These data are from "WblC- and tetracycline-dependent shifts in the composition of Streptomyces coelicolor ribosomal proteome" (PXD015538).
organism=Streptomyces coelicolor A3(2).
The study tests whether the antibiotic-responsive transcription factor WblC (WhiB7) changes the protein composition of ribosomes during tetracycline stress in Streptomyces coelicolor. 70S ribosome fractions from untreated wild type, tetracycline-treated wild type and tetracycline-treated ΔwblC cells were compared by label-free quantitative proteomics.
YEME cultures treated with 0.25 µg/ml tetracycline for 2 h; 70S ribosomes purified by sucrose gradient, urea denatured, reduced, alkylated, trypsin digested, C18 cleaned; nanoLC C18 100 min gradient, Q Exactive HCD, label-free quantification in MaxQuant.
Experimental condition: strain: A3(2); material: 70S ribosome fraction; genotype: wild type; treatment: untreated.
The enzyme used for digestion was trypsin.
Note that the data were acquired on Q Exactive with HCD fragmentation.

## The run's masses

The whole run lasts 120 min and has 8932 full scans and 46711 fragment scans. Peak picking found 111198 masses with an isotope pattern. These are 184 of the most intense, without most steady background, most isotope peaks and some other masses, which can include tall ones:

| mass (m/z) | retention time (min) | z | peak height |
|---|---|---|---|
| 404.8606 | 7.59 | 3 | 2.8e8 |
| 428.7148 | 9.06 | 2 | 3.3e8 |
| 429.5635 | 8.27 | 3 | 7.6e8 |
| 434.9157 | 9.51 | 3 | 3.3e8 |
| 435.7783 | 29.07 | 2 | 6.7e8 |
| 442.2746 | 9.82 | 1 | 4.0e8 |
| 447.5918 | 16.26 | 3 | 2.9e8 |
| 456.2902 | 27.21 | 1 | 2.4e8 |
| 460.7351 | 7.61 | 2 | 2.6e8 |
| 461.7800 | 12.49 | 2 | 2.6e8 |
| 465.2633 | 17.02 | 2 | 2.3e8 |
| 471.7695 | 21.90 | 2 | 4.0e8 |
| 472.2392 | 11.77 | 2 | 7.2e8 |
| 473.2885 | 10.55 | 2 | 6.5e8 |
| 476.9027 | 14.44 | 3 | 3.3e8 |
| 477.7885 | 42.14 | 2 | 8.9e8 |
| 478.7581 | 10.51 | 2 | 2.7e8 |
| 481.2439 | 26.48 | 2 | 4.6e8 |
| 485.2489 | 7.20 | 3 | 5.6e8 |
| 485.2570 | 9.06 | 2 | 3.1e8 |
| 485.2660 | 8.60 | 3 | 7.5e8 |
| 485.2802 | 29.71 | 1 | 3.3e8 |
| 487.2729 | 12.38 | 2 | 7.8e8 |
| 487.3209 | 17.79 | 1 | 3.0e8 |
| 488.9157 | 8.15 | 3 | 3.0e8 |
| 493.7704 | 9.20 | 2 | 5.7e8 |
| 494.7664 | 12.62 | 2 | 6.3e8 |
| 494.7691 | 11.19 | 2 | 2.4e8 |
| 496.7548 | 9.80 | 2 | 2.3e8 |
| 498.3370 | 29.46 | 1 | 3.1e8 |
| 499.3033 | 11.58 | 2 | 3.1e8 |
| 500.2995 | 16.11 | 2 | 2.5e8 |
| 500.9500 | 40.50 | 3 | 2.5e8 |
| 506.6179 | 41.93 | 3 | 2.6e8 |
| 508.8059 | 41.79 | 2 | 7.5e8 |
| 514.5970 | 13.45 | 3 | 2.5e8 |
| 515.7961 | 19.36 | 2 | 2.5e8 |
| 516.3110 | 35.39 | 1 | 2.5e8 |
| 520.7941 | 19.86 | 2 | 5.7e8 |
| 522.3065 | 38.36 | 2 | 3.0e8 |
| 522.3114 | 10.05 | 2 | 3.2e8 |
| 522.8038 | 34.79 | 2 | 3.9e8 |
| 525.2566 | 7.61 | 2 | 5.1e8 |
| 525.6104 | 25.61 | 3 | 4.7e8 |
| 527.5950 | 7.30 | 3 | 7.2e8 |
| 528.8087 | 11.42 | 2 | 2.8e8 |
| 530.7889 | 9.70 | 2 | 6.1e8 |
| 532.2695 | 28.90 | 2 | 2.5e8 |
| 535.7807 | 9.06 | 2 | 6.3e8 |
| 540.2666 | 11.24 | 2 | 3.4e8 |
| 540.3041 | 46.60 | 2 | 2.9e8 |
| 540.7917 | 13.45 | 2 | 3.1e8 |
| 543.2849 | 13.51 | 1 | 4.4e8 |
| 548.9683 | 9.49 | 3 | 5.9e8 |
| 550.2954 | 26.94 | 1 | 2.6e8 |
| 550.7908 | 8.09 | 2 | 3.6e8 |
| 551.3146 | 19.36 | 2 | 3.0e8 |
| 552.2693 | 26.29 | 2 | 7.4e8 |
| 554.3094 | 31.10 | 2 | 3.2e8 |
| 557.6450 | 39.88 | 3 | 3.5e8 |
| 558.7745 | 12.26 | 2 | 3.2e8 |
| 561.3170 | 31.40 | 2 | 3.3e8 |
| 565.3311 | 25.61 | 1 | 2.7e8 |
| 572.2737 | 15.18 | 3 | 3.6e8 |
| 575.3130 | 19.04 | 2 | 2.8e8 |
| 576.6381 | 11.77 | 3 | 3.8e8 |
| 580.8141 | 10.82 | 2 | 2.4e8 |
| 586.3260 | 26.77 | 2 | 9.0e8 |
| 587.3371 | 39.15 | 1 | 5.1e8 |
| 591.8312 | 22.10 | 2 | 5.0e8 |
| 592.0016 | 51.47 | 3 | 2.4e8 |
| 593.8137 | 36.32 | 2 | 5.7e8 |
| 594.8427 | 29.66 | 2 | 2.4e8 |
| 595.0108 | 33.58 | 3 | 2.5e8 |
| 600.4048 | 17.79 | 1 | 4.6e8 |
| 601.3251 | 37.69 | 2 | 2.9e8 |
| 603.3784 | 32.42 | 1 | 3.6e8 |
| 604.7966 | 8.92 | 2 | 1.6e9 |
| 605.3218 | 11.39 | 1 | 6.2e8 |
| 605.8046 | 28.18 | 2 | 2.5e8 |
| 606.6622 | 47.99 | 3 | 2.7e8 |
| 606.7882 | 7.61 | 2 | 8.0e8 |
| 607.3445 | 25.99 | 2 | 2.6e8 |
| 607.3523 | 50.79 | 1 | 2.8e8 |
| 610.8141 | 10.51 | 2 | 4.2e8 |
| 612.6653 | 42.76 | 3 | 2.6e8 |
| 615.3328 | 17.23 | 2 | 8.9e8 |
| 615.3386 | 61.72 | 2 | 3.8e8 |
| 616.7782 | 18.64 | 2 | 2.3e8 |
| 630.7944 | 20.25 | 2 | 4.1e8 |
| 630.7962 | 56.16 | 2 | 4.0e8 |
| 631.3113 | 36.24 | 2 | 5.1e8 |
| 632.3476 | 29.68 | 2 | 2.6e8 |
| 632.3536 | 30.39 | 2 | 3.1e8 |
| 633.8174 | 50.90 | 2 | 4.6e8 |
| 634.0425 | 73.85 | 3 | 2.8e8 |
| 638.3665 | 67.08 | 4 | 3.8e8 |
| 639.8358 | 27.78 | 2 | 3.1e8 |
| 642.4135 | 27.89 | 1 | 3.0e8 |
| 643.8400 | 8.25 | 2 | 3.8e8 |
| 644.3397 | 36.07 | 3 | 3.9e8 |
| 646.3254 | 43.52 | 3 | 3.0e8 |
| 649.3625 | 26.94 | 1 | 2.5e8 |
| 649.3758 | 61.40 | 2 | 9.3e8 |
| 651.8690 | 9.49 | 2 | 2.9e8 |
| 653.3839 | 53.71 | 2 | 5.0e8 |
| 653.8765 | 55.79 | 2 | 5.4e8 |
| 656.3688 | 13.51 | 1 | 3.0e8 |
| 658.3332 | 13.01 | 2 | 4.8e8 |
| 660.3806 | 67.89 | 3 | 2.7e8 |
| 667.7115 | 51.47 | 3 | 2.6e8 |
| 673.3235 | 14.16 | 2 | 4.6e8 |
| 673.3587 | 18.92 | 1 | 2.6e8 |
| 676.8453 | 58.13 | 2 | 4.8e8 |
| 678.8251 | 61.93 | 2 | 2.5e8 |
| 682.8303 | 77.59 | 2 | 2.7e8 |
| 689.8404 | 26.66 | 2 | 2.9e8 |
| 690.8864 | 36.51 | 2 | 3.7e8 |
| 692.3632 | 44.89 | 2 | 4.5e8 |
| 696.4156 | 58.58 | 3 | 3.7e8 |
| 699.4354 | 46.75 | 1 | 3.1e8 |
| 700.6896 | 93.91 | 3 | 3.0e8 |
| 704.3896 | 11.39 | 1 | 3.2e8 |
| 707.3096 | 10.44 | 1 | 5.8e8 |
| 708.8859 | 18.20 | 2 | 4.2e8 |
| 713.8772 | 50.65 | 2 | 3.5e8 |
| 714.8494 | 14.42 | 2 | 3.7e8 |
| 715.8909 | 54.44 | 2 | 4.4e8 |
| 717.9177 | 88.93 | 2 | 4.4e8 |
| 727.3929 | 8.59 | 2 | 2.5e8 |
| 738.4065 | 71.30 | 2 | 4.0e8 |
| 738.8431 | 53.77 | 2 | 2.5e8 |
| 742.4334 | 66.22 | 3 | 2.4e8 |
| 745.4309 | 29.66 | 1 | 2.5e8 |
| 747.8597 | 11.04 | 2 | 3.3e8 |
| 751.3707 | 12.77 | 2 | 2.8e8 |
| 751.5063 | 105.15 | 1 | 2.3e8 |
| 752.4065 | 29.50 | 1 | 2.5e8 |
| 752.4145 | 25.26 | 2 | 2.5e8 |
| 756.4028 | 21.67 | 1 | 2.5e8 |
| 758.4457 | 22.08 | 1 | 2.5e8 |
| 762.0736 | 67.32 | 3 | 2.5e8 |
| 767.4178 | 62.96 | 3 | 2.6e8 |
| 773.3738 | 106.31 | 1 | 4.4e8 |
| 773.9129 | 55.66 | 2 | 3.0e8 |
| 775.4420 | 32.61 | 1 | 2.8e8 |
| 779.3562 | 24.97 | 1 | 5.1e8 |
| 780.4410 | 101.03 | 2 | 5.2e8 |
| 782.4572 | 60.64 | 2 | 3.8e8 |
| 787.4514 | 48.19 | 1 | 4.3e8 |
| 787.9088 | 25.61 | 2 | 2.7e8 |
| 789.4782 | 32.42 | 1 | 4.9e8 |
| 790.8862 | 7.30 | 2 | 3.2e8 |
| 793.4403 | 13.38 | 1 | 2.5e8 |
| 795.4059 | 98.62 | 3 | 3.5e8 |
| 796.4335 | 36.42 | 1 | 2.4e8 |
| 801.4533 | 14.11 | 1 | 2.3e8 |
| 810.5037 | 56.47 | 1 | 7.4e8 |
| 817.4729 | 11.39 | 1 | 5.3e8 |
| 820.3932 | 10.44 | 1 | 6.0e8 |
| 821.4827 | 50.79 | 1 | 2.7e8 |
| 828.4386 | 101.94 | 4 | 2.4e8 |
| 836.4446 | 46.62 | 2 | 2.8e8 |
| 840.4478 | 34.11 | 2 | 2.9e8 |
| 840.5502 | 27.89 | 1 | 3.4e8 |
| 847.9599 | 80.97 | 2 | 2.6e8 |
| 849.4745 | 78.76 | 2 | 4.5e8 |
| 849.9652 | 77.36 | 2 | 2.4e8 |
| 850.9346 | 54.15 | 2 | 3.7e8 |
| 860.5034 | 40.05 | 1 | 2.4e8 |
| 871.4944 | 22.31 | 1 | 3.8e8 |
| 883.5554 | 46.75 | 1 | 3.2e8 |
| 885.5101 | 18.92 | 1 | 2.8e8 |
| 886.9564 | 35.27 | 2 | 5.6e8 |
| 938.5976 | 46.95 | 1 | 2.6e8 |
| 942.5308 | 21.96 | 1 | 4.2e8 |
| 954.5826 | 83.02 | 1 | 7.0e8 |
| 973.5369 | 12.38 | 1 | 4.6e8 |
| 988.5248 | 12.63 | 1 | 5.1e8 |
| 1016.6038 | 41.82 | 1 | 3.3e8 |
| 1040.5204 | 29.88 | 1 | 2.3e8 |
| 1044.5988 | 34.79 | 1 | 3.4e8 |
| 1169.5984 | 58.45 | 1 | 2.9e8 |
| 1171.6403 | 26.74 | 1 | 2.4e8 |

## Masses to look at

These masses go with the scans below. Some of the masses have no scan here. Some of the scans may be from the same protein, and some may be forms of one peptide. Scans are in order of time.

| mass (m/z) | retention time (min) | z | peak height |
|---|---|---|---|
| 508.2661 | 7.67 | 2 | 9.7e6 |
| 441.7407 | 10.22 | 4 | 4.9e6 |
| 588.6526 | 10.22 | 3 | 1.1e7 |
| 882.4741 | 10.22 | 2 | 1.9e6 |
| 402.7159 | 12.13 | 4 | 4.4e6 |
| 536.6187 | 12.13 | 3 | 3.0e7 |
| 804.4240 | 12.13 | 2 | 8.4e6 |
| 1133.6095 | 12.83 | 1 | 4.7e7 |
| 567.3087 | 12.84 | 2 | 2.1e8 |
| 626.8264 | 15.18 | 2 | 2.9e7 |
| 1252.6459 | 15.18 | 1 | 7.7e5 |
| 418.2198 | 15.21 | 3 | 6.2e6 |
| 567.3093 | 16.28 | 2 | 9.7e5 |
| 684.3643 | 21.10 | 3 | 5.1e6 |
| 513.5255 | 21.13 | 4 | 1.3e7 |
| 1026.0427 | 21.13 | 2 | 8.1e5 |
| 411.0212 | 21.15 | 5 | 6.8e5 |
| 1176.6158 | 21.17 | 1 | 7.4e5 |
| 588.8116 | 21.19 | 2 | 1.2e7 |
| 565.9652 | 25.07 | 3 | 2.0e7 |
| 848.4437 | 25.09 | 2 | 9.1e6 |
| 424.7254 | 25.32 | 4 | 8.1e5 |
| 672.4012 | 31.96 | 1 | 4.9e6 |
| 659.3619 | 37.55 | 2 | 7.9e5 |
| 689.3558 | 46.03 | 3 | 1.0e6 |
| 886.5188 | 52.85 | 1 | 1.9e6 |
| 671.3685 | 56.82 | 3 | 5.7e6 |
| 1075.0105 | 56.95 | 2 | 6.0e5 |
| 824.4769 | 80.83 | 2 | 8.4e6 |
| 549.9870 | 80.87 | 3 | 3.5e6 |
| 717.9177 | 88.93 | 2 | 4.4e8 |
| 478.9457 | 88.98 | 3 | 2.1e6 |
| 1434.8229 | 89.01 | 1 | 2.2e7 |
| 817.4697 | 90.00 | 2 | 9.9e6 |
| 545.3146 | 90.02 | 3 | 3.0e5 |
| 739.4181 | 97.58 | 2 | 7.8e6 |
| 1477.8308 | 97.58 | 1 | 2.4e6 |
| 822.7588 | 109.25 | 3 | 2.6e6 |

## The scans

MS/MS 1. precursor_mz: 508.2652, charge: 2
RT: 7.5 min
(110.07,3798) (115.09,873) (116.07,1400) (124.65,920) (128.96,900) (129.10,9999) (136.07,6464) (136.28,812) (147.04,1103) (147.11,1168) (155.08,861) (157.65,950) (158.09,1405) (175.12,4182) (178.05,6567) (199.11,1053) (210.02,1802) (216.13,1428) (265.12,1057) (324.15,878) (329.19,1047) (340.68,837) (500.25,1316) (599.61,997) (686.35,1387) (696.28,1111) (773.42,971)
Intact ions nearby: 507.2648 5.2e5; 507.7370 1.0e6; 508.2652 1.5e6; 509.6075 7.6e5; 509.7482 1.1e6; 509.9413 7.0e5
Peak identities: no assignments
Call: unassigned

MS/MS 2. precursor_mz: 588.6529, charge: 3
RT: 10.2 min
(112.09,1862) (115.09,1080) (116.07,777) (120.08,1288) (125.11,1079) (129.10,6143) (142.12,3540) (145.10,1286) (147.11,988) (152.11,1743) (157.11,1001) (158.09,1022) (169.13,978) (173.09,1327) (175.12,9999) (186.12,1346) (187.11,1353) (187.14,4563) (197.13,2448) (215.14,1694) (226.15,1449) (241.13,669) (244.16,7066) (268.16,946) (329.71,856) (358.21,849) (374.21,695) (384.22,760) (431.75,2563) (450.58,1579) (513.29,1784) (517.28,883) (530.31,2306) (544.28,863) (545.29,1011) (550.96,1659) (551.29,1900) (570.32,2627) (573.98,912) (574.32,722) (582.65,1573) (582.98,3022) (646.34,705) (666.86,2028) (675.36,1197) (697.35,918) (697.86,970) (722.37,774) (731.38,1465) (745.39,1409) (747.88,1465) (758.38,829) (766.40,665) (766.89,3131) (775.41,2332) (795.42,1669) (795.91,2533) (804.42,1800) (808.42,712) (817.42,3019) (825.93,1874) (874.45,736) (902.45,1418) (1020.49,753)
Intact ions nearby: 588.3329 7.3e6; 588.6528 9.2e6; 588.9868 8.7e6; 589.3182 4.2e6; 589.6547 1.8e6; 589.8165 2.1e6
Peak identities: y1 +R at 175.12, y5 at 530.31, y6++ +K at 329.71, y7++ +G at 358.21, y8++ +F at 431.75, y12++ at 675.36, y14++ +AE at 775.41, y14+++ at 517.28, y15++ +T at 825.93, y15+++ at 550.96, b2 +LT at 215.14, b8 at 902.45, b15++ at 795.42, y1-H2O at 157.11, y1-NH3 at 158.09, y5-NH3 at 513.29, y12-NH3++ at 666.86, y13-NH3++ at 731.38, y14-H2O++ at 766.40, y14-NH3++ at 766.89, y15-NH3++ at 817.42, b2-H2O at 197.13, b3-H2O at 268.16, a2 at 187.14, p-H2O+++ at 582.65, p-NH3+++ at 582.98, internal TA-CO at 145.10, internal TA at 173.09, internal GK at 186.12, Imm-R-NH3 at 112.09, Imm-F at 120.08, y15+++ iso1 at 551.29, b15++ iso1 at 795.91
Call: LTAETRTEFGKGAARR, secure, 99%
From: Large ribosomal subunit protein bL25 (rplY, Q9K3T9)

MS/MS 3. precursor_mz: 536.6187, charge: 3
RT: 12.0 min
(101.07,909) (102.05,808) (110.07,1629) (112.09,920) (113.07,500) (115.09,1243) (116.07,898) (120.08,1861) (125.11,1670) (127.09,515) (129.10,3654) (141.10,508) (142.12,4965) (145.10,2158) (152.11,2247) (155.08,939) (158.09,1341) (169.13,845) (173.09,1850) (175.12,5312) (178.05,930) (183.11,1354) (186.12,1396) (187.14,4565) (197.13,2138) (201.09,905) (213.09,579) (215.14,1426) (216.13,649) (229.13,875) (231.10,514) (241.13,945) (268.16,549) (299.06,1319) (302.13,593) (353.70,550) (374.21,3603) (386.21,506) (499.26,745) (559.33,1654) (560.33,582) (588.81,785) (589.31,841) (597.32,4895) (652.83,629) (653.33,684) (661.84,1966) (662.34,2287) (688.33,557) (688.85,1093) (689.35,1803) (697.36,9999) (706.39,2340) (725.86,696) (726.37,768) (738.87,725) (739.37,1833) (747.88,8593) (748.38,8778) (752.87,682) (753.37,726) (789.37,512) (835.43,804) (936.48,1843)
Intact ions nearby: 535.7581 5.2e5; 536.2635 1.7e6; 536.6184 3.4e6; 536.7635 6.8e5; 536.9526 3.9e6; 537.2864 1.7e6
Compared with scan 2, the neutral mass is about 156.10 Da lighter. The peaks in common include that scan's b2 and y1. Moved by the same mass, divided by the ion's charge: scan 2's y5 to 374.21 (y4 here), y8++ to 353.70 (y7++ here), y12++ to 597.32 (y11++ here), y14++ to 697.36 (y13++ here), y15++ to 747.88 (y14++ here).
Peak identities: y1 +R at 175.12, y4 +GAA at 374.21, y7 +FGK at 706.39, y7++ at 353.70, y8 +E at 835.43, y9 +T at 936.48, y11++ +TR at 597.32, y12++ +E at 661.84, y13++ +A at 697.36, y14++ +T at 747.88, b2 +LT at 215.14, y1-NH3 at 158.09, y2-NH3 at 229.13, y11-NH3++ at 588.81, y12-H2O++ at 652.83, y12-NH3++ at 653.33, y13-NH3++ at 688.85, y14-H2O++ at 738.87, y14-NH3++ at 739.37, b2-H2O at 197.13, b3-H2O at 268.16, a2 at 187.14, internal TA-CO at 145.10, internal TA-H2O at 155.08, internal TA at 173.09, internal GK at 186.12, internal AE at 201.09, internal ET-H2O at 213.09, internal ET at 231.10, internal TAE at 302.13, Imm-E at 102.05, Imm-R-NH3 at 112.09, Imm-F at 120.08, y11-NH3++ iso1 at 589.31, y12++ iso1 at 662.34, y13-NH3++ iso1 at 689.35, y14++ iso1 at 748.38
Call: LTAETRTEFGKGAAR, secure, 99%
From: Large ribosomal subunit protein bL25 (rplY, Q9K3T9)

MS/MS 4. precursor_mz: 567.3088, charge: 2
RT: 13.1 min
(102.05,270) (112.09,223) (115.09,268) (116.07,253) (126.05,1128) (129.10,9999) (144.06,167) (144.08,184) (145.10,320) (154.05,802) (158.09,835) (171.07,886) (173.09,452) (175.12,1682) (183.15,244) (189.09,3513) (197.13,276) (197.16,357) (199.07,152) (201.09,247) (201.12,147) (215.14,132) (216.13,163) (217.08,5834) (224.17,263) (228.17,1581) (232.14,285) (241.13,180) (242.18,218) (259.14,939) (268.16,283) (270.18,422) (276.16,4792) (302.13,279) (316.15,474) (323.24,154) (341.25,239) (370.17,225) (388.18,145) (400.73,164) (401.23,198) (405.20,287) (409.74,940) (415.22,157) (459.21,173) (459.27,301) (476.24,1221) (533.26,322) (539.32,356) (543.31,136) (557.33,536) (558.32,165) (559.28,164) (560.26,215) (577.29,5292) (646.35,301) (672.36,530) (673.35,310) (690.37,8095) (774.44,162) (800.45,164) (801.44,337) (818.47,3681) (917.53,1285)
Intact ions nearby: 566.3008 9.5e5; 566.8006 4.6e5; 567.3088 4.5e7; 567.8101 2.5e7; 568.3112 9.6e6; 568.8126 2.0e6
Peak identities: y1 +R at 175.12, y2 +T at 276.16, y3 +E at 405.20, y4 +A at 476.24, y5 +T at 577.29, y6 +L at 690.37, y7 +K at 818.47, y7++ at 409.74, y8 +V at 917.53, y8++ at 459.27, b2 +SE at 217.08, b3 +V at 316.15, b5 +KL at 557.33, y1-NH3 at 158.09, y2-NH3 at 259.14, y3-NH3 at 388.18, y4-NH3 at 459.21, y5-H2O at 559.28, y5-NH3 at 560.26, y6-H2O at 672.36, y6-NH3 at 673.35, y7-H2O at 800.45, y7-NH3 at 801.44, y7-H2O++ at 400.73, y7-NH3++ at 401.23, b2-H2O at 199.07, b5-H2O at 539.32, a2 at 189.09, internal TA-CO at 145.10, internal TA at 173.09, internal LT-H2O at 197.13, internal AE at 201.09, internal LT at 215.14, internal VK at 228.17, internal KL at 242.18, internal TAE at 302.13, internal VKL at 341.25, internal LTAE at 415.22, Imm-E at 102.05, Imm-R-NH3 at 112.09
Call: SEVKLTAETR, secure, 99%
From: Large ribosomal subunit protein bL25 (rplY, Q9K3T9)

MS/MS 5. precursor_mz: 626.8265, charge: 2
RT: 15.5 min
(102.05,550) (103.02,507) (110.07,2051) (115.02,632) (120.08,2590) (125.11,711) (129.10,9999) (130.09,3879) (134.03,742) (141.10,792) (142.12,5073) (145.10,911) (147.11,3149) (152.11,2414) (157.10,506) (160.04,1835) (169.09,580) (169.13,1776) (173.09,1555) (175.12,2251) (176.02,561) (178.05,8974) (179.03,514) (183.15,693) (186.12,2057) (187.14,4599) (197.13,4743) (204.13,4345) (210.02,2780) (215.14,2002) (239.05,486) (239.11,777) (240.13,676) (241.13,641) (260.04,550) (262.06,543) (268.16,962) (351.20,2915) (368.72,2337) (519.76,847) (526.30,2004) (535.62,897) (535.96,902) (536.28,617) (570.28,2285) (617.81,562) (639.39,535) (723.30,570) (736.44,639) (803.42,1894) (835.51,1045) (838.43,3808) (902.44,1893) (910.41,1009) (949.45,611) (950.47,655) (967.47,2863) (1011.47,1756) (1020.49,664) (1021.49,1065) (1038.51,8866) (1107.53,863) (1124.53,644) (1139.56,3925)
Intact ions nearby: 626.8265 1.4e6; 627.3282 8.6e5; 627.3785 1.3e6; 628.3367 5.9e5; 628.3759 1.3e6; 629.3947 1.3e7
Relative to scan 3, the neutral mass is about 355.20 Da lighter. The peaks in common include scan 3's b2. Moved by the same mass, divided by the ion's charge: scan 3's y7 to 351.20 (y3 here), y13++ to 519.76 (y9++ here), y14++ to 570.28 (y10++ here).
Peak identities: y1 +K at 147.11, y2 +G at 204.13, y3 +F at 351.20, y7 at 838.43, y8 +E at 967.47, y9 +A at 1038.51, y9++ at 519.76, y10 +T at 1139.56, y10++ at 570.28, b2 +LT at 215.14, b8 at 902.44, y1-H2O at 129.10, y1-NH3 at 130.09, y2-H2O at 186.12, y9-H2O at 1020.49, y9-NH3 at 1021.49, b2-H2O at 197.13, b3-H2O at 268.16, a2 at 187.14, internal TA-CO at 145.10, internal TA at 173.09, Imm-E at 102.05, Imm-F at 120.08
Call: LTAETRTEFGK, secure, 99%
From: Large ribosomal subunit protein bL25 (rplY, Q9K3T9)

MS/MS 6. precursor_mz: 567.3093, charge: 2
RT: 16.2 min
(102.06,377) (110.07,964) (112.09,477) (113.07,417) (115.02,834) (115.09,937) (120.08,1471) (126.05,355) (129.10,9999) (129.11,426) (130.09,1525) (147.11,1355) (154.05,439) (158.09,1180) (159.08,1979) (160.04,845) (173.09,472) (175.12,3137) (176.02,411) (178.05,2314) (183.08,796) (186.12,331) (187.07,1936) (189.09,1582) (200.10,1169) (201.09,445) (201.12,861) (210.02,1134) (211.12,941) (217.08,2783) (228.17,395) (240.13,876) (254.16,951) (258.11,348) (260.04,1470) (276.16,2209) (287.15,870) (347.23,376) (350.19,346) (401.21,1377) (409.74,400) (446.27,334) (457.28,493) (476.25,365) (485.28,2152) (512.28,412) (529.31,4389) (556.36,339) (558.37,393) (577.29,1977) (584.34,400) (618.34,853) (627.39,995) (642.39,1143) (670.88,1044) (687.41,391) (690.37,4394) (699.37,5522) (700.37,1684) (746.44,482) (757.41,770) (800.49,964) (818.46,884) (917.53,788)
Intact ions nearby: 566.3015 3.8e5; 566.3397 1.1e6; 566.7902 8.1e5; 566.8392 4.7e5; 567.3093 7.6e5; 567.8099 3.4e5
Same precursor as scan 4, but 3 min later. Recurring here: that scan's b2, y1, y2, y5, y6, y7, y7++ and y8.
Peak identities: y1 +R at 175.12, y2 +T at 276.16, y5 +TAE at 577.29, y6 +L at 690.37, y7 +K at 818.46, y7++ at 409.74, y8 +V at 917.53, b2 +SE at 217.08, y1-NH3 at 158.09, a2 at 189.09, Imm-E at 102.06, Imm-R-NH3 at 112.09, Imm-R at 129.11
Call: SEVKLTAETR, secure, 99%
From: Large ribosomal subunit protein bL25 (rplY, Q9K3T9)

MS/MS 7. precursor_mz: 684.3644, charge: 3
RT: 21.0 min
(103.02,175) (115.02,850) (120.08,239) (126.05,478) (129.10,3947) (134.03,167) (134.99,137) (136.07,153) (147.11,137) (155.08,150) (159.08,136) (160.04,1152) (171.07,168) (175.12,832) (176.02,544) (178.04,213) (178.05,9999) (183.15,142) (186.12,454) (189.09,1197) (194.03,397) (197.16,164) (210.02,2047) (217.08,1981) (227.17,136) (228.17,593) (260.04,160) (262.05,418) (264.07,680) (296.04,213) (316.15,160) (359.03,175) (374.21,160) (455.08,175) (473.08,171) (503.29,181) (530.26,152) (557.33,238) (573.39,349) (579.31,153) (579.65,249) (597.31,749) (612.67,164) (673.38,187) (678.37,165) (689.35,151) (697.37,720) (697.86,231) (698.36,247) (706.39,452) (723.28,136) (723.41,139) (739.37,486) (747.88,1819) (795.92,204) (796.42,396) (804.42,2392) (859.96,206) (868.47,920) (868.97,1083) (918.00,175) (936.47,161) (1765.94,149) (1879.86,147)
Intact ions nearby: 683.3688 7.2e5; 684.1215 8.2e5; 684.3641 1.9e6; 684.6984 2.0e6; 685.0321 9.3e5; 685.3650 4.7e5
Compared with scan 3, the neutral mass is about 443.24 Da heavier. Shared peaks include that scan's y1, y4, y7, y9, y11++, y13++ and y14++.
Peak identities: y1 +R at 175.12, y4 +GAA at 374.21, y7 +FGK at 706.39, y9 +TE at 936.47, y11++ +TR at 597.31, y13++ +AE at 697.37, y14++ +T at 747.88, y15++ +L at 804.42, y16++ +K at 868.47, y16+++ at 579.31, y17++ +V at 918.00, b2 +SE at 217.08, b3 +V at 316.15, b5 +KL at 557.33, y14-NH3++ at 739.37, y15-NH3++ at 795.92, y16-NH3++ at 859.96, a2 at 189.09, p-H2O+++ at 678.37, Imm-F at 120.08, y16+++ iso1 at 579.65, y16++ iso1 at 868.97
Call: SEVKLTAETRTEFGKGAAR, secure, 99%
From: Large ribosomal subunit protein bL25 (rplY, Q9K3T9)

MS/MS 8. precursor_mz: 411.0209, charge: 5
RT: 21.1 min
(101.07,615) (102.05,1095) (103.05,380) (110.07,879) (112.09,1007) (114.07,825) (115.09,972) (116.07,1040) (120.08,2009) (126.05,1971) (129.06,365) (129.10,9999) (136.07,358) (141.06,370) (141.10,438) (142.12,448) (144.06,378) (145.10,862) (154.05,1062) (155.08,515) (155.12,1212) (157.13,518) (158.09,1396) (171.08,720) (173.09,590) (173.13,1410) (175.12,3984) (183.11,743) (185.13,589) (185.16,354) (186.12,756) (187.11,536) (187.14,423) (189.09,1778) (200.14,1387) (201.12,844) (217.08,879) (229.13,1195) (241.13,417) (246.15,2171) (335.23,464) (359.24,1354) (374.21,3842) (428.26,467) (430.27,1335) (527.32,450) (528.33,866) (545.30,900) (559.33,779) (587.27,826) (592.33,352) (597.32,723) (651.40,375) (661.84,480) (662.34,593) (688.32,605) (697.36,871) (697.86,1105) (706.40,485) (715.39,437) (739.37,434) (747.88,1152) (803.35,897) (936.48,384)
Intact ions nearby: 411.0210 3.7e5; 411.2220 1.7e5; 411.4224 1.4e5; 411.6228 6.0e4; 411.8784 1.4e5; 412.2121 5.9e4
Same neutral mass as scan 7, at another charge and at about the same time. Shared peaks include that scan's b2, y1, y4, y7, y9, y11++, y13++ and y14++.
Peak identities: y1 +R at 175.12, y2 +A at 246.15, y4 +GA at 374.21, y6 +GK at 559.33, y7 +F at 706.40, y9 +TE at 936.48, y11++ +TR at 597.32, y12++ +E at 661.84, y13++ +A at 697.36, y14++ +T at 747.88, b2 +SE at 217.08, y1-NH3 at 158.09, y2-NH3 at 229.13, y14-NH3++ at 739.37, a2 at 189.09, Imm-E at 102.05, Imm-R-NH3 at 112.09, Imm-F at 120.08, y12++ iso1 at 662.34, y13++ iso1 at 697.86
Call: SEVKLTAETRTEFGKGAAR, secure, 99%
From: Large ribosomal subunit protein bL25 (rplY, Q9K3T9)

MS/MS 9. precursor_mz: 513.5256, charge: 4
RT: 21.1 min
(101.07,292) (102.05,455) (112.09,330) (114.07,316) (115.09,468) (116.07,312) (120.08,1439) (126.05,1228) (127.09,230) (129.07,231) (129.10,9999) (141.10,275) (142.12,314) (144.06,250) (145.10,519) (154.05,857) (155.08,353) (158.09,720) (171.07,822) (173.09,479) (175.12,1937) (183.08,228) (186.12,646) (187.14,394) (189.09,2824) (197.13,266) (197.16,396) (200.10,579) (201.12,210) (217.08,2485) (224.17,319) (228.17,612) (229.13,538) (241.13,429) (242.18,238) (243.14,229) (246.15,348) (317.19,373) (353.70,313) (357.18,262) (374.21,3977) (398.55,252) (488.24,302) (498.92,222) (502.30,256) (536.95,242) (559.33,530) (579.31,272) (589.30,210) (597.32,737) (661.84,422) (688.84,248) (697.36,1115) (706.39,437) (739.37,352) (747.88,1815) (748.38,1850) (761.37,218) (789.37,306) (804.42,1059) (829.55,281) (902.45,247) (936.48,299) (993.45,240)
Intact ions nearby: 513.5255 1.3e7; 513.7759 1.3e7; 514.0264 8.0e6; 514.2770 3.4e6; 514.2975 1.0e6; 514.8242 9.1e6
The same neutral mass as scan 7, at another charge and at about the same time. Recurring here: scan 7's y4, y7, y9, y11++, y13++, y14++, y15++ and y16+++.
Peak identities: y1 +R at 175.12, y2 +A at 246.15, y3 +A at 317.19, y4 +G at 374.21, y5 +K at 502.30, y6 +G at 559.33, y7 +F at 706.39, y7++ at 353.70, y9 +TE at 936.48, y11++ +TR at 597.32, y11+++ at 398.55, y12++ +E at 661.84, y13++ +A at 697.36, y14++ +T at 747.88, y14+++ at 498.92, y15++ +L at 804.42, y16+++ +K at 579.31, b2 +SE at 217.08, y1-NH3 at 158.09, y2-NH3 at 229.13, y4-NH3 at 357.18, y5-NH3++ at 243.14, y13-NH3++ at 688.84, y14-NH3++ at 739.37, a2 at 189.09, internal GA-CO at 101.07, internal GA at 129.07, internal TA-CO at 145.10, internal TA-H2O at 155.08, internal TA at 173.09, internal GK at 186.12, internal GAA at 200.10, internal VK at 228.17, internal KL at 242.18, internal ETRT at 488.24, Imm-E at 102.05, Imm-R-NH3 at 112.09, Imm-F at 120.08, y14++ iso1 at 748.38
Call: SEVKLTAETRTEFGKGAAR, secure, 99%
From: Large ribosomal subunit protein bL25 (rplY, Q9K3T9)

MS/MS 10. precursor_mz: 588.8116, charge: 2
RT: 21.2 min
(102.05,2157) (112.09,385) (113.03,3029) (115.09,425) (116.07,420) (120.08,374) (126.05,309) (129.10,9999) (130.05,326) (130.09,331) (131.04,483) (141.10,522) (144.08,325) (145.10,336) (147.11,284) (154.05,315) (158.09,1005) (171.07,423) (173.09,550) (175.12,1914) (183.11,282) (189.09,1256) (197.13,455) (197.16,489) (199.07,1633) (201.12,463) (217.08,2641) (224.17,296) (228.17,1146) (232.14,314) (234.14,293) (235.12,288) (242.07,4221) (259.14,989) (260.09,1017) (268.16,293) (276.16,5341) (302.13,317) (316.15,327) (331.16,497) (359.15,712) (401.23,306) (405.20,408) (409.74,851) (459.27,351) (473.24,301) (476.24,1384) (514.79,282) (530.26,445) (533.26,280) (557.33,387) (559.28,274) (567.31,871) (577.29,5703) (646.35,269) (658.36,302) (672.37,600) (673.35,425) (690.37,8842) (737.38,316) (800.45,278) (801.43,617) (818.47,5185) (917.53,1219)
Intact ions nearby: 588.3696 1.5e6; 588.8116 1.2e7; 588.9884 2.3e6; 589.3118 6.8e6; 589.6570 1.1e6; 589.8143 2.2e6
Relative to scan 6, the neutral mass is about 43.00 Da heavier. Recurring here: scan 6's y1, y2, y5, y6, y7, y7++ and y8. Shifted by that mass: scan 6's b2 to 260.09.
Peak identities: y1 +R at 175.12, y2 +T at 276.16, y3 +E at 405.20, y4 +A at 476.24, y5 +T at 577.29, y6 +L at 690.37, y7 +K at 818.47, y7++ at 409.74, y8 +V at 917.53, y8++ at 459.27, b1 +(carb)-S at 131.04, b2 +E at 260.09, b3 +V at 359.15, y1-NH3 at 158.09, y2-NH3 at 259.14, y5-H2O at 559.28, y6-H2O at 672.37, y6-NH3 at 673.35, y7-H2O at 800.45, y7-NH3++ at 401.23, y9-H2O++ at 514.79, b2-H2O at 242.07, a3 at 331.16, internal TA-CO at 145.10, internal TA at 173.09, internal VK at 228.17, internal TAE at 302.13, Imm-E at 102.05, Imm-R-NH3 at 112.09
Call: (carb)-SEVKLTAETR, probable, 90%
From: Large ribosomal subunit protein bL25 (rplY, Q9K3T9)

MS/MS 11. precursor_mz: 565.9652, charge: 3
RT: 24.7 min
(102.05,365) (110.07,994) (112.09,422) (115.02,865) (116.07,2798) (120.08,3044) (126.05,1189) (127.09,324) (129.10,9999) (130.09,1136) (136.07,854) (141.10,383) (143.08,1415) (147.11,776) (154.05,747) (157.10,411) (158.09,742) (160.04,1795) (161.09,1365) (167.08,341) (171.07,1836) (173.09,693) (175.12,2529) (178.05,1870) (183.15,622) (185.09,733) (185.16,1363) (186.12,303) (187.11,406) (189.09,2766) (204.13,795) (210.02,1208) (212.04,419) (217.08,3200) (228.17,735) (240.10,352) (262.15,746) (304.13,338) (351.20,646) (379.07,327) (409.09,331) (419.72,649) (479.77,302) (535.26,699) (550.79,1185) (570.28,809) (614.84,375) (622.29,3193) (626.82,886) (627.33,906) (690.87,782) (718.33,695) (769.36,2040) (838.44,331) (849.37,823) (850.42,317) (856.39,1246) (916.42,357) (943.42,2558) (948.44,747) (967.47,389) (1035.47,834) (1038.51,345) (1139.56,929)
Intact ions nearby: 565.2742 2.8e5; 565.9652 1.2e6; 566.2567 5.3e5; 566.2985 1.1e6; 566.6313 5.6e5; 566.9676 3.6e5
Compared with scan 8, the neutral mass is about 355.19 Da lighter. Recurring here: that scan's b2. Shifted by that mass, divided by the ion's charge: that scan's y6 to 204.13 (y2 here), y7 to 351.20 (y3 here), y11++ to 419.72 (y7++ here), y14++ to 570.28 (y10++ here).
Peak identities: y1 +K at 147.11, y2 +G at 204.13, y3 +F at 351.20, y7 at 838.44, y7++ at 419.72, y8 +E at 967.47, y9 +A at 1038.51, y10 +T at 1139.56, y10++ at 570.28, y11++ +L at 626.82, y12++ +K at 690.87, b2 +SE at 217.08, y1-H2O at 129.10, y1-NH3 at 130.09, y2-H2O at 186.12, y2-NH3 at 187.11, a2 at 189.09, Imm-E at 102.05, Imm-R-NH3 at 112.09, Imm-F at 120.08, y11++ iso1 at 627.33
Call: SEVKLTAETRTEFGK, secure, 99%
From: Large ribosomal subunit protein bL25 (rplY, Q9K3T9)
Apparently also in the isolation window: STSSFSC(cam)LSR (2+, m/z 566.26): y1 at 175.12, y2 at 262.15, y4 at 535.26, y5 at 622.29, y6 at 769.36, y7 at 856.39, y8 at 943.42

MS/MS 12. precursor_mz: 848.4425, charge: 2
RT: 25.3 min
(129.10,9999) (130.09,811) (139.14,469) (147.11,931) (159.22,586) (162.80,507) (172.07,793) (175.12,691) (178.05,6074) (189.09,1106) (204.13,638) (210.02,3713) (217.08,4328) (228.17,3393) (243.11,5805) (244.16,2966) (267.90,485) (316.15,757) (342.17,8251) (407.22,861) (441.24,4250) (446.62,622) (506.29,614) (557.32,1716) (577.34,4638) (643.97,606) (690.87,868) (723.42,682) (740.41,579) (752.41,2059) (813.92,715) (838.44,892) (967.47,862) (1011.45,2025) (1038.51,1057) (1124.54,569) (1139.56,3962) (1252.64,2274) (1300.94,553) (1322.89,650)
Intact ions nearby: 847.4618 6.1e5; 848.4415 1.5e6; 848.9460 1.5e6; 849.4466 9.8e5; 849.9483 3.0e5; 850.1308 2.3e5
Same neutral mass as scan 11, at another charge. Shared peaks include that scan's b2, y1, y2, y7, y8, y9, y10 and y12++.
Peak identities: y1 +K at 147.11, y2 +G at 204.13, y7 at 838.44, y8 +E at 967.47, y9 +A at 1038.51, y10 +T at 1139.56, y11 +L at 1252.64, y12++ +K at 690.87, y13++ +V at 740.41, b2 +SE at 217.08, b3 +V at 316.15, b5 +KL at 557.32, y1-H2O at 129.10, y1-NH3 at 130.09, a2 at 189.09
Call: SEVKLTAETRTEFGK, secure, 99%
From: Large ribosomal subunit protein bL25 (rplY, Q9K3T9)

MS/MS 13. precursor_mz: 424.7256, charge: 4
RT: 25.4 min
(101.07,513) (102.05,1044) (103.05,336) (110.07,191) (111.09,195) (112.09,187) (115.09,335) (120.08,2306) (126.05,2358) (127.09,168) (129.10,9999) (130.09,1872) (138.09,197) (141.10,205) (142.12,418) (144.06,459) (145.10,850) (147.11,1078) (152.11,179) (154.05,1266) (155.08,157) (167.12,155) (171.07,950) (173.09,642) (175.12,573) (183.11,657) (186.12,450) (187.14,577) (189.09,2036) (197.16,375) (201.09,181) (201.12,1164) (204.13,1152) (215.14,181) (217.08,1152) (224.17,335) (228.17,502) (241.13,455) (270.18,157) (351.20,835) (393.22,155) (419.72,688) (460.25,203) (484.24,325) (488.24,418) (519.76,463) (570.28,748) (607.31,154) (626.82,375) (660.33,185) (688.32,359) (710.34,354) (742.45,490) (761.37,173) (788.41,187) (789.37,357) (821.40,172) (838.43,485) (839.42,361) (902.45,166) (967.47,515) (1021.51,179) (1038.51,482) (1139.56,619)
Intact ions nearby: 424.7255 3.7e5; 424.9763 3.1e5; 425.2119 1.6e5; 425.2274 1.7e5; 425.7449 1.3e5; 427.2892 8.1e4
The same neutral mass as scan 11, in a different charge state. Recurring here: scan 11's y3, y7, y7++, y8, y9, y10, y10++ and y11++.
Peak identities: y1 +K at 147.11, y2 +G at 204.13, y3 +F at 351.20, y7 at 838.43, y7++ at 419.72, y8 +E at 967.47, y8++ at 484.24, y9 +A at 1038.51, y9++ at 519.76, y10 +T at 1139.56, y10++ at 570.28, y11++ +L at 626.82, b2 +SE at 217.08, y1-H2O at 129.10, y1-NH3 at 130.09, y2-H2O at 186.12, y7-NH3 at 821.40, a2 at 189.09, internal ETRT at 488.24, Imm-E at 102.05, Imm-R-NH3 at 112.09, Imm-F at 120.08
Call: SEVKLTAETRTEFGK, secure, 99%
From: Large ribosomal subunit protein bL25 (rplY, Q9K3T9)

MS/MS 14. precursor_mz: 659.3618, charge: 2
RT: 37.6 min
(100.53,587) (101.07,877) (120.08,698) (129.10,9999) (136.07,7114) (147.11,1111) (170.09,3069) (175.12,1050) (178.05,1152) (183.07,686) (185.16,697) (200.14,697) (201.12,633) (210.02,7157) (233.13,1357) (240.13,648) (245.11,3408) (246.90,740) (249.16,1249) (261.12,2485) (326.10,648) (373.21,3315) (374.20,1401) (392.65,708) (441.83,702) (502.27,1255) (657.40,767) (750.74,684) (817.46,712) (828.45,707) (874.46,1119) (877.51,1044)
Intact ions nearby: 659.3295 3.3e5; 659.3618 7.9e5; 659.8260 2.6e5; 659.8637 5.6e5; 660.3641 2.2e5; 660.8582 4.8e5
Peak identities: y1 +K at 147.11, y3 +PE at 373.21, y7 at 874.46, b7 at 817.46, y1-H2O at 129.10, internal PYL at 374.20, internal PYLQ at 502.27, Imm-Q at 101.07, Imm-Y at 136.07
Call: KMLAPYLQPEK, probable, 90%
From: Secreted protein (SCO4472, Q9F2R7)

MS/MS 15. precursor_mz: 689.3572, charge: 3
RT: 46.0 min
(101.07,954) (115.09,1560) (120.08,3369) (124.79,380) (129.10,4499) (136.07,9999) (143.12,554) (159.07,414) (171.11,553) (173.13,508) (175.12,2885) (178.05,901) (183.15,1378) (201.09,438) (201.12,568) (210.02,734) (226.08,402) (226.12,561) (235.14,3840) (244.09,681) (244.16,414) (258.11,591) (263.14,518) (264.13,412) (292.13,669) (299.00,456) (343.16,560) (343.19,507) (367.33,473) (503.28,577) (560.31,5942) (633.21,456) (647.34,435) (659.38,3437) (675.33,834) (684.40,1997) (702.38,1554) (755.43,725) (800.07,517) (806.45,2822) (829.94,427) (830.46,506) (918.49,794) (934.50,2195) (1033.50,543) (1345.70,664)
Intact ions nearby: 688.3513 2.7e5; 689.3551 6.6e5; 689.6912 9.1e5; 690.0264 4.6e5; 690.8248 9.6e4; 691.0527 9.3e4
Peak identities: y1 +R at 175.12, y4 +INT at 503.28, y5 +G at 560.31, y6 +V at 659.38, y7 +F at 806.45, y8 +Q at 934.50, b2 +VY at 263.14, b9 at 1033.50, a2 at 235.14, internal GI-CO at 143.12, internal GI at 171.11, internal QD at 244.09, internal YQ-CO at 264.13, internal YQ at 292.13, internal QDV at 343.16, internal DVK at 343.19, Imm-Q at 101.07, Imm-F at 120.08, Imm-Y at 136.07
Call: VYQDVKDQGVQFVGINTR, probable, 90%
From: Secreted protein (SCO4472, Q9F2R7)

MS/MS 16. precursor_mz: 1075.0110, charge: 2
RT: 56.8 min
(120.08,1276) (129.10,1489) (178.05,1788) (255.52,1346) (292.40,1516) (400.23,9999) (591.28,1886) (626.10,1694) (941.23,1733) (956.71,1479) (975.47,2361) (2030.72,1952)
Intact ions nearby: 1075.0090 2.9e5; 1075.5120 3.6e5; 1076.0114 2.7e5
Peak identities: y4 at 400.23, y9 at 975.47, b5 at 591.28, Imm-F at 120.08
Call: AFEKDYGVTYPSLYDPAGR, uncertain, 60%
From: Secreted protein (SCO4472, Q9F2R7), if the peptide is right

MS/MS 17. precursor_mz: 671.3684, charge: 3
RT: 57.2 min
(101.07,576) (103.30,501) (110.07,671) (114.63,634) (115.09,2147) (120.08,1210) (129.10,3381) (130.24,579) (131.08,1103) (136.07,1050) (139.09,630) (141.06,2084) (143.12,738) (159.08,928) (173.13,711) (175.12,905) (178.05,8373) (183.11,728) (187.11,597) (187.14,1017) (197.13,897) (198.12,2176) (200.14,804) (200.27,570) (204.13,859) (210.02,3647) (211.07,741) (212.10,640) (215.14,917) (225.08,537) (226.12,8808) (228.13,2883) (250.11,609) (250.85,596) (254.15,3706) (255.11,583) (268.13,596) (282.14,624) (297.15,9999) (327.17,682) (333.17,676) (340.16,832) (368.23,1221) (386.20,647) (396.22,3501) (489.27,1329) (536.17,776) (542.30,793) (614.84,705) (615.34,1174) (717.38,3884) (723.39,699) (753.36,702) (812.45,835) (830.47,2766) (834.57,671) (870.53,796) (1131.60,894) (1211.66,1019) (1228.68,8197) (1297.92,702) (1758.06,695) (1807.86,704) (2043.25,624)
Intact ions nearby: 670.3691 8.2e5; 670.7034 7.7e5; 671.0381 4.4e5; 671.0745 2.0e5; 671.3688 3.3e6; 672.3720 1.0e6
Peak identities: y2 +GK at 204.13, y3 +E at 333.17, y4 +R at 489.27, y6 +ID at 717.38, y7 +I at 830.47, y11 at 1228.68, y11++ at 614.84, y15++ at 812.45, b2 +GT at 159.08, b4 +LN at 386.20, y1-H2O at 129.10, y2-NH3 at 187.11, y11-NH3 at 1211.66, b2-H2O at 141.06, b3-H2O at 254.15, a2 at 131.08, internal PQA at 297.15, internal PQAV at 396.22, Imm-Q at 101.07, y11++ iso1 at 615.34
Call: GTLNPQAVPSTLIIDREGK via the M+3 peak, favoured, 80%; else GTLN(deam)PQAVPSTLIIDREGK via the M+2 peak, outside chance, 5%
From: Secreted protein (SCO4472, Q9F2R7)

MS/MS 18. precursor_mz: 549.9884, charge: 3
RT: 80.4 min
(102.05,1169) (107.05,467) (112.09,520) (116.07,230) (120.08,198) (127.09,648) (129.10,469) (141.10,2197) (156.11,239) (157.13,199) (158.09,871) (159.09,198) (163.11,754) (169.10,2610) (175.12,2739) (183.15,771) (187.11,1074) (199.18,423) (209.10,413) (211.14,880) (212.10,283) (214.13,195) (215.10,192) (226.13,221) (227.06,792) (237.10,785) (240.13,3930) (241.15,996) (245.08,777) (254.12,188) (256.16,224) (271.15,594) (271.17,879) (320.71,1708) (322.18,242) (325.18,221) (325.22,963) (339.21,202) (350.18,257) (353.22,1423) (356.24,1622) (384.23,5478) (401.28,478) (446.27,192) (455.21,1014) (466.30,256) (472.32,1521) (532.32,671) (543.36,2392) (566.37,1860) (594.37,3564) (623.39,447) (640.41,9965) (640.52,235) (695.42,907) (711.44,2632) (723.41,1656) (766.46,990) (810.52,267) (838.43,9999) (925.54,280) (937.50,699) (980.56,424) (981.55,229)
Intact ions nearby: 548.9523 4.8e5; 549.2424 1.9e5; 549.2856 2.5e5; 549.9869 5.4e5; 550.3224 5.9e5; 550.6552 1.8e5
Peak identities: y1 +R at 175.12, y3 +LL at 401.28, y4 +A at 472.32, y5 +A at 543.36, y6 +P at 640.41, y6++ at 320.71, y7 +A at 711.44, y8 +V at 810.52, y9 +D at 925.54, b1 +(cam)-R at 214.13, b2 +G at 271.15, b3 +L at 384.23, b4++ +P at 241.15, b5 +L at 594.37, b6 +E at 723.41, b7 +D at 838.43, b8 +V at 937.50, y1-NH3 at 158.09, y2-NH3 at 271.17, y6-NH3 at 623.39, b2-NH3 at 254.12, a3 at 356.24, a5 at 566.37, a6 at 695.42, internal AP-CO at 141.10, internal AP at 169.10, internal LP-CO at 183.15, internal DV-CO at 187.11, internal LP at 211.14, internal DV at 215.10, internal ED-H2O at 227.06, internal APA at 240.13, internal ED at 245.08, internal AAL at 256.16, internal PAAL at 353.22, internal PLED at 455.21, internal PAALL at 466.30, Imm-E at 102.05, Imm-R-NH3 at 112.09
Call: (cam)-RGLPLEDVAPAALLR, probable, 90%
From: Small ribosomal subunit protein uS5 (rpsE, P46790)

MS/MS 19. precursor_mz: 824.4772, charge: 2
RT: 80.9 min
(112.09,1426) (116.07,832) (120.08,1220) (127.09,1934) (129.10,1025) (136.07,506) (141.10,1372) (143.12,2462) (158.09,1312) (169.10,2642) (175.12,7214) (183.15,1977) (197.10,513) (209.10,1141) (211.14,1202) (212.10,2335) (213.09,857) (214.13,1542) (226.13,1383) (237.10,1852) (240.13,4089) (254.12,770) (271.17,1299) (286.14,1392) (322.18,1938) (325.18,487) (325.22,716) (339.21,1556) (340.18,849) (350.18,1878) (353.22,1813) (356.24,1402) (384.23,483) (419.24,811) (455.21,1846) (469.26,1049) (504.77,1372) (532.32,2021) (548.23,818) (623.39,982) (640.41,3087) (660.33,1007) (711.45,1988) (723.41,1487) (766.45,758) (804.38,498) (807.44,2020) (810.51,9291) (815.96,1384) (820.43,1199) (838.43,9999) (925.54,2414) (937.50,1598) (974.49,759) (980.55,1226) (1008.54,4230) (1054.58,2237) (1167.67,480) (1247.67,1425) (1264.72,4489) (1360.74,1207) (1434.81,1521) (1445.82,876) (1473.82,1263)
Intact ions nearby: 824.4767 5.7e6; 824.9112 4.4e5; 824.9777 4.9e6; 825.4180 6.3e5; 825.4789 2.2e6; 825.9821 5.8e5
Same neutral mass as scan 18, at another charge and at about the same time. Recurring here: scan 18's b6, b7, b8, y1, y6, y7, y8 and y9.
Peak identities: y1 +R at 175.12, y6 at 640.41, y7 +A at 711.45, y8 +V at 810.51, y9 +D at 925.54, y10 +E at 1054.58, y11 +L at 1167.67, y12 +P at 1264.72, y14 +GL at 1434.81, b1 +(cam)-R at 214.13, b3 +GL at 384.23, b6 +PLE at 723.41, b7 +D at 838.43, b8 +V at 937.50, b8++ at 469.26, b9 +A at 1008.54, b9++ at 504.77, b12 +PAA at 1247.67, b13 +L at 1360.74, b14 +L at 1473.82, y1-NH3 at 158.09, y2-NH3 at 271.17, y6-NH3 at 623.39, b2-NH3 at 254.12, b7-H2O at 820.43, a3 at 356.24, a9 at 980.55, p-NH3++ at 815.96, internal AP-CO at 141.10, internal AP at 169.10, internal LP-CO at 183.15, internal LP at 211.14, internal APA at 240.13, internal DVA at 286.14, internal PLE at 340.18, internal PAAL at 353.22, internal PLED at 455.21, Imm-R-NH3 at 112.09
Call: (cam)-RGLPLEDVAPAALLR, favoured, 70%
From: Small ribosomal subunit protein uS5 (rpsE, P46790), if the peptide is right

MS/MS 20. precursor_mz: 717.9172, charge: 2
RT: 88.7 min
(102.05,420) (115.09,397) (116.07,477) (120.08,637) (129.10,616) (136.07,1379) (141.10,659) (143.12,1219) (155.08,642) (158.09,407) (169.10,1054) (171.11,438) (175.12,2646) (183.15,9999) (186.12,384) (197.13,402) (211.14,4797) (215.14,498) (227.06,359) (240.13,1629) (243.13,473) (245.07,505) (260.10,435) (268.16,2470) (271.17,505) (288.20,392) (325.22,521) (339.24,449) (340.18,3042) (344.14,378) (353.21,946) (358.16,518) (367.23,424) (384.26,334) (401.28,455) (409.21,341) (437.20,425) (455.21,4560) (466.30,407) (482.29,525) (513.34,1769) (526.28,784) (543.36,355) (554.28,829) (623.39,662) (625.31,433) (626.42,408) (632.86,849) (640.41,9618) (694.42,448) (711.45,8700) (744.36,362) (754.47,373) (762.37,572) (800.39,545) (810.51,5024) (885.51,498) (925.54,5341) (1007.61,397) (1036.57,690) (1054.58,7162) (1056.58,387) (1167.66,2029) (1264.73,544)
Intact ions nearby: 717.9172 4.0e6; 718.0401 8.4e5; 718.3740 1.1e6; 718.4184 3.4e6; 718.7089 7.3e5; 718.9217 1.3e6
Compared with scan 18, the neutral mass is about 213.12 Da lighter. Shared peaks include that scan's y1, y3, y5, y6, y7, y8 and y9. Shifted by that mass: that scan's b3 to 171.11 (b2 here), b7 to 625.31 (b6 here).
Peak identities: y1 +R at 175.12, y2 +L at 288.20, y3 +L at 401.28, y5 +AA at 543.36, y6 +P at 640.41, y7 +A at 711.45, y8 +V at 810.51, y9 +D at 925.54, y10 +E at 1054.58, y11 +L at 1167.66, y12++ +P at 632.86, b2 +GL at 171.11, b3 +P at 268.16, b6 +LED at 625.31, y1-NH3 at 158.09, y2-NH3 at 271.17, y3-NH3 at 384.26, y6-NH3 at 623.39, y7-NH3 at 694.42, y10-H2O at 1036.57, a2 at 143.12, internal AP-CO at 141.10, internal AP at 169.10, internal LP-CO at 183.15, internal LP at 211.14, internal LE-CO at 215.14, internal ED-H2O at 227.06, internal APA at 240.13, internal LE at 243.13, internal ED at 245.07, internal PLE at 340.18, internal EDV at 344.14, internal PAAL at 353.21, internal LED at 358.16, internal PLED at 455.21, internal PAALL at 466.30, internal PLEDV at 554.28, Imm-E at 102.05
Call: GLPLEDVAPAALLR, secure, 99%
From: Small ribosomal subunit protein uS5 (rpsE, P46790)

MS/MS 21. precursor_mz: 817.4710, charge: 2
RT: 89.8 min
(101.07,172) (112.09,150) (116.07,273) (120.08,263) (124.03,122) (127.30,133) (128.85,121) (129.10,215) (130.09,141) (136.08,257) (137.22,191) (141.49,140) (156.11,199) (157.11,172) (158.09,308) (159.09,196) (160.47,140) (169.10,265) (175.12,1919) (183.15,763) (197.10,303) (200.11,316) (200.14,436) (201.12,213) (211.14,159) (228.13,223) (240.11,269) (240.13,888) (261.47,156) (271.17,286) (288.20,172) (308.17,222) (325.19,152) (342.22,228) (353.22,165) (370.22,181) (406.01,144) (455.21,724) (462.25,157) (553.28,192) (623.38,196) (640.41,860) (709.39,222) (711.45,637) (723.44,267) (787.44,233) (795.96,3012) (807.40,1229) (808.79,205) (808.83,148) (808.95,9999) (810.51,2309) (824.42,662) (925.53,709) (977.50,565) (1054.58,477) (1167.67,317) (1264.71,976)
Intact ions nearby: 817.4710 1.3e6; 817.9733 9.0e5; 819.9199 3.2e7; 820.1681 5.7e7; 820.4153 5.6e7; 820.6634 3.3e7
Compared with scan 18, this peptide measures about 14.02 Da lighter. Shared peaks include that scan's y1, y6, y7, y8 and y9. Moved by the same mass: scan 18's b1 to 200.11, b3 to 370.22, b6 to 709.39, b7 to 824.42.
Peak identities: y1 +R at 175.12, y2 +L at 288.20, y6 at 640.41, y7 +A at 711.45, y8 +V at 810.51, y9 +D at 925.53, y10 +E at 1054.58, y11 +L at 1167.67, y12 +P at 1264.71, b1 +(carb)-R at 200.11, b3 +GL at 370.22, b6 +PLE at 709.39, b7 +D at 824.42, b8++ +V at 462.25, y1-H2O at 157.11, y1-NH3 at 158.09, y2-NH3 at 271.17, y6-NH3 at 623.38, b2-NH3 at 240.11, b7-NH3 at 807.40, b9-NH3 at 977.50, a3 at 342.22, p-NH3++ at 808.95, internal AP at 169.10, internal LP-CO at 183.15, internal LP at 211.14, internal APA at 240.13, internal PAAL at 353.22, internal PLED at 455.21, Imm-R-NH3 at 112.09
Call: (carb)-RGLPLEDVAPAALLR, probable, 90%
From: Small ribosomal subunit protein uS5 (rpsE, P46790)

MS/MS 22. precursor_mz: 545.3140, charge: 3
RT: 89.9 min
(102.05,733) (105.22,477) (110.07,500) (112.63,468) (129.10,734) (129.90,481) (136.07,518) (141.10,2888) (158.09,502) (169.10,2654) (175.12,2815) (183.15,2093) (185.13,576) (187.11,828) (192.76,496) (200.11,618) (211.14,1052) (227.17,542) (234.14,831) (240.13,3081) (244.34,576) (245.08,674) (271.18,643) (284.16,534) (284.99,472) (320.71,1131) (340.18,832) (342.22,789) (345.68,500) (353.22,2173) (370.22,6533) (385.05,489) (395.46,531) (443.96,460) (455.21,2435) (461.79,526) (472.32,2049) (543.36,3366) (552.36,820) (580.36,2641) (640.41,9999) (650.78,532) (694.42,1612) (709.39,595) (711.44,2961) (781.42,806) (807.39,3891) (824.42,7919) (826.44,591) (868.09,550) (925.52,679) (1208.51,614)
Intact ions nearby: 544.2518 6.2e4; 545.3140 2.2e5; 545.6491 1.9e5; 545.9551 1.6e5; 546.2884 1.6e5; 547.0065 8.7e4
The same neutral mass as scan 21, at another charge and at about the same time. Recurring here: scan 21's b1, b3, b6, b7, y1, y6 and y7.
Peak identities: y1 +R at 175.12, y4 +ALL at 472.32, y5 +A at 543.36, y6 +P at 640.41, y6++ at 320.71, y7 +A at 711.44, b1 +(carb)-R at 200.11, b3 +GL at 370.22, b4++ +P at 234.14, b5 +L at 580.36, b6 +E at 709.39, b7 +D at 824.42, y1-NH3 at 158.09, y2-NH3 at 271.18, y7-NH3 at 694.42, b7-NH3 at 807.39, a3 at 342.22, a5 at 552.36, internal AP-CO at 141.10, internal AP at 169.10, internal LP-CO at 183.15, internal AL at 185.13, internal LP at 211.14, internal LL at 227.17, internal APA at 240.13, internal ED at 245.08, internal PLE at 340.18, internal PAAL at 353.22, internal PLED at 455.21, Imm-E at 102.05
Call: (carb)-RGLPLEDVAPAALLR, probable, 90%
From: Small ribosomal subunit protein uS5 (rpsE, P46790)

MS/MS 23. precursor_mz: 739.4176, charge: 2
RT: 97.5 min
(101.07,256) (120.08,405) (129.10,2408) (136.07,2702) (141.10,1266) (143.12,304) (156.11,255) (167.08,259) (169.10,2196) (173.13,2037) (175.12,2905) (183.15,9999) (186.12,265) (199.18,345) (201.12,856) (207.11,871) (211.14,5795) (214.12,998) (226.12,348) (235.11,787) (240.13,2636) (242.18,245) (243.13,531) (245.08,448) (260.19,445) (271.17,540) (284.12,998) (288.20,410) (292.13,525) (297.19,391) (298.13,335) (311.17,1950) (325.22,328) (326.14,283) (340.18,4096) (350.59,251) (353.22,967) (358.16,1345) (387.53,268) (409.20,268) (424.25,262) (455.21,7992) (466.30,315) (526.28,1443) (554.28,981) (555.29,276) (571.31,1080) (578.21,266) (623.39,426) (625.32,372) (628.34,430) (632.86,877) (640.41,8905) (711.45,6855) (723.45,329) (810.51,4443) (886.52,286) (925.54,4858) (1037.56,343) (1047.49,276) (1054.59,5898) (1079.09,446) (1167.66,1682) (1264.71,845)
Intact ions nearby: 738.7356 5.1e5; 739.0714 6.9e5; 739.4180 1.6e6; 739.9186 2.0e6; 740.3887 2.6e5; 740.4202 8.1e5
Compared with scan 20, this peptide measures about 43.00 Da heavier. Shared peaks include scan 20's y2, y6, y7, y8, y9, y10, y11 and y12++. Shifted by that mass: scan 20's b2 to 214.12, b3 to 311.17.
Peak identities: y1 +R at 175.12, y2 +L at 288.20, y6 at 640.41, y7 +A at 711.45, y8 +V at 810.51, y9 +D at 925.54, y10 +E at 1054.59, y11 +L at 1167.66, y12 +P at 1264.71, y12++ at 632.86, b2 +(carb)-GL at 214.12, b3 +P at 311.17, b4 +L at 424.25, y2-NH3 at 271.17, y6-NH3 at 623.39, y10-NH3 at 1037.56, a2 at 186.12, internal AP-CO at 141.10, internal AP at 169.10, internal LP-CO at 183.15, internal LP at 211.14, internal APA at 240.13, internal LE at 243.13, internal ED at 245.08, internal PLE at 340.18, internal PAAL at 353.22, internal LED at 358.16, internal PLED at 455.21, internal PAALL at 466.30, internal PLEDV at 554.28, internal PLEDVA at 625.32
Call: (carb)-GLPLEDVAPAALLR, probable, 85%
From: Small ribosomal subunit protein uS5 (rpsE, P46790)

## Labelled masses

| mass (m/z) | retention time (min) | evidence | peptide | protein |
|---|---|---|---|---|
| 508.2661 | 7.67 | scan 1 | unknown | - |
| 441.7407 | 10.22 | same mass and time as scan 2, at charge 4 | LTAETRTEFGKGAARR | rplY |
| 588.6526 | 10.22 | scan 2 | LTAETRTEFGKGAARR | rplY |
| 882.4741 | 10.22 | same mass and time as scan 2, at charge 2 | LTAETRTEFGKGAARR | rplY |
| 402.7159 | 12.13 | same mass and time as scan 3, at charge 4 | LTAETRTEFGKGAAR | rplY |
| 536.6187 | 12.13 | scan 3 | LTAETRTEFGKGAAR | rplY |
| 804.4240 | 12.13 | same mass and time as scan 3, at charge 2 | LTAETRTEFGKGAAR | rplY |
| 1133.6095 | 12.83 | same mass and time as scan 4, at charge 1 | SEVKLTAETR | rplY |
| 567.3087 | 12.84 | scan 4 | SEVKLTAETR | rplY |
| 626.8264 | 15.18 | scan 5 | LTAETRTEFGK | rplY |
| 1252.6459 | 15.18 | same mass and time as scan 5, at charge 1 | LTAETRTEFGK | rplY |
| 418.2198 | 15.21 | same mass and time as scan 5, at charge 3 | LTAETRTEFGK | rplY |
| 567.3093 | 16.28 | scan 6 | SEVKLTAETR | rplY |
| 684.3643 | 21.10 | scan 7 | SEVKLTAETRTEFGKGAAR | rplY |
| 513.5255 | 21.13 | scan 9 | SEVKLTAETRTEFGKGAAR | rplY |
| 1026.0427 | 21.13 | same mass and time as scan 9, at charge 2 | SEVKLTAETRTEFGKGAAR | rplY |
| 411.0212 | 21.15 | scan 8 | SEVKLTAETRTEFGKGAAR | rplY |
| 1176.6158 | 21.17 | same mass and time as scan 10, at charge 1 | (carb)-SEVKLTAETR | rplY |
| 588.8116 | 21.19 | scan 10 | (carb)-SEVKLTAETR | rplY |
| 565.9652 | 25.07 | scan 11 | SEVKLTAETRTEFGK | rplY |
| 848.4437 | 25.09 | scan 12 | SEVKLTAETRTEFGK | rplY |
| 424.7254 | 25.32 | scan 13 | SEVKLTAETRTEFGK | rplY |
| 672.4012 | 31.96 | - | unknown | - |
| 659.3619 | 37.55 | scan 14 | KMLAPYLQPEK | Secreted protein (Q9F2R7) |
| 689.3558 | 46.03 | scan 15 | VYQDVKDQGVQFVGINTR | Secreted protein (Q9F2R7) |
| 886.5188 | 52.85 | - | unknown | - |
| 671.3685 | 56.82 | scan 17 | GTLNPQAVPSTLIIDREGK via the M+3 peak (uncertain) | Secreted protein (Q9F2R7) |
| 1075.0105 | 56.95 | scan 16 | AFEKDYGVTYPSLYDPAGR (uncertain) | Secreted protein (Q9F2R7), if the peptide is right |
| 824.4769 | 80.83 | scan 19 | (cam)-RGLPLEDVAPAALLR (uncertain) | rpsE, if the peptide is right |
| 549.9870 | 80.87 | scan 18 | (cam)-RGLPLEDVAPAALLR | rpsE |
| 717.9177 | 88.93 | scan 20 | GLPLEDVAPAALLR | rpsE |
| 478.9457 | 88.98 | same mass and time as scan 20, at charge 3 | GLPLEDVAPAALLR | rpsE |
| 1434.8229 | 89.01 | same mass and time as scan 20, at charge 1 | GLPLEDVAPAALLR | rpsE |
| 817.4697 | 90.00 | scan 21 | (carb)-RGLPLEDVAPAALLR | rpsE |
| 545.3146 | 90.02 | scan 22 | (carb)-RGLPLEDVAPAALLR | rpsE |
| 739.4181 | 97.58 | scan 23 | (carb)-GLPLEDVAPAALLR | rpsE |
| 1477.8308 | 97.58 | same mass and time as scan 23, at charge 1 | (carb)-GLPLEDVAPAALLR | rpsE |
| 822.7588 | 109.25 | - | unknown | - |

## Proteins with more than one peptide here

- Scans 2, 3, 4, 5, 6, 7, 8, 9, 10, 11, 12 and 13: 6 peptides of Large ribosomal subunit protein bL25 (rplY, Q9K3T9). These scans cover residues 2-21 of its 198 residues.
- Scans 14, 15 and 17: 3 peptides of Secreted protein (SCO4472, Q9F2R7). These scans cover residues 127-144, 179-197 and 213-223 of its 223 residues. Scan 16 may belong here too.
- Scans 18, 20, 21, 22 and 23: 2 peptides of Small ribosomal subunit protein uS5 (rpsE, P46790). These scans cover residues 180-194 of its 201 residues. Scan 19 may belong here too.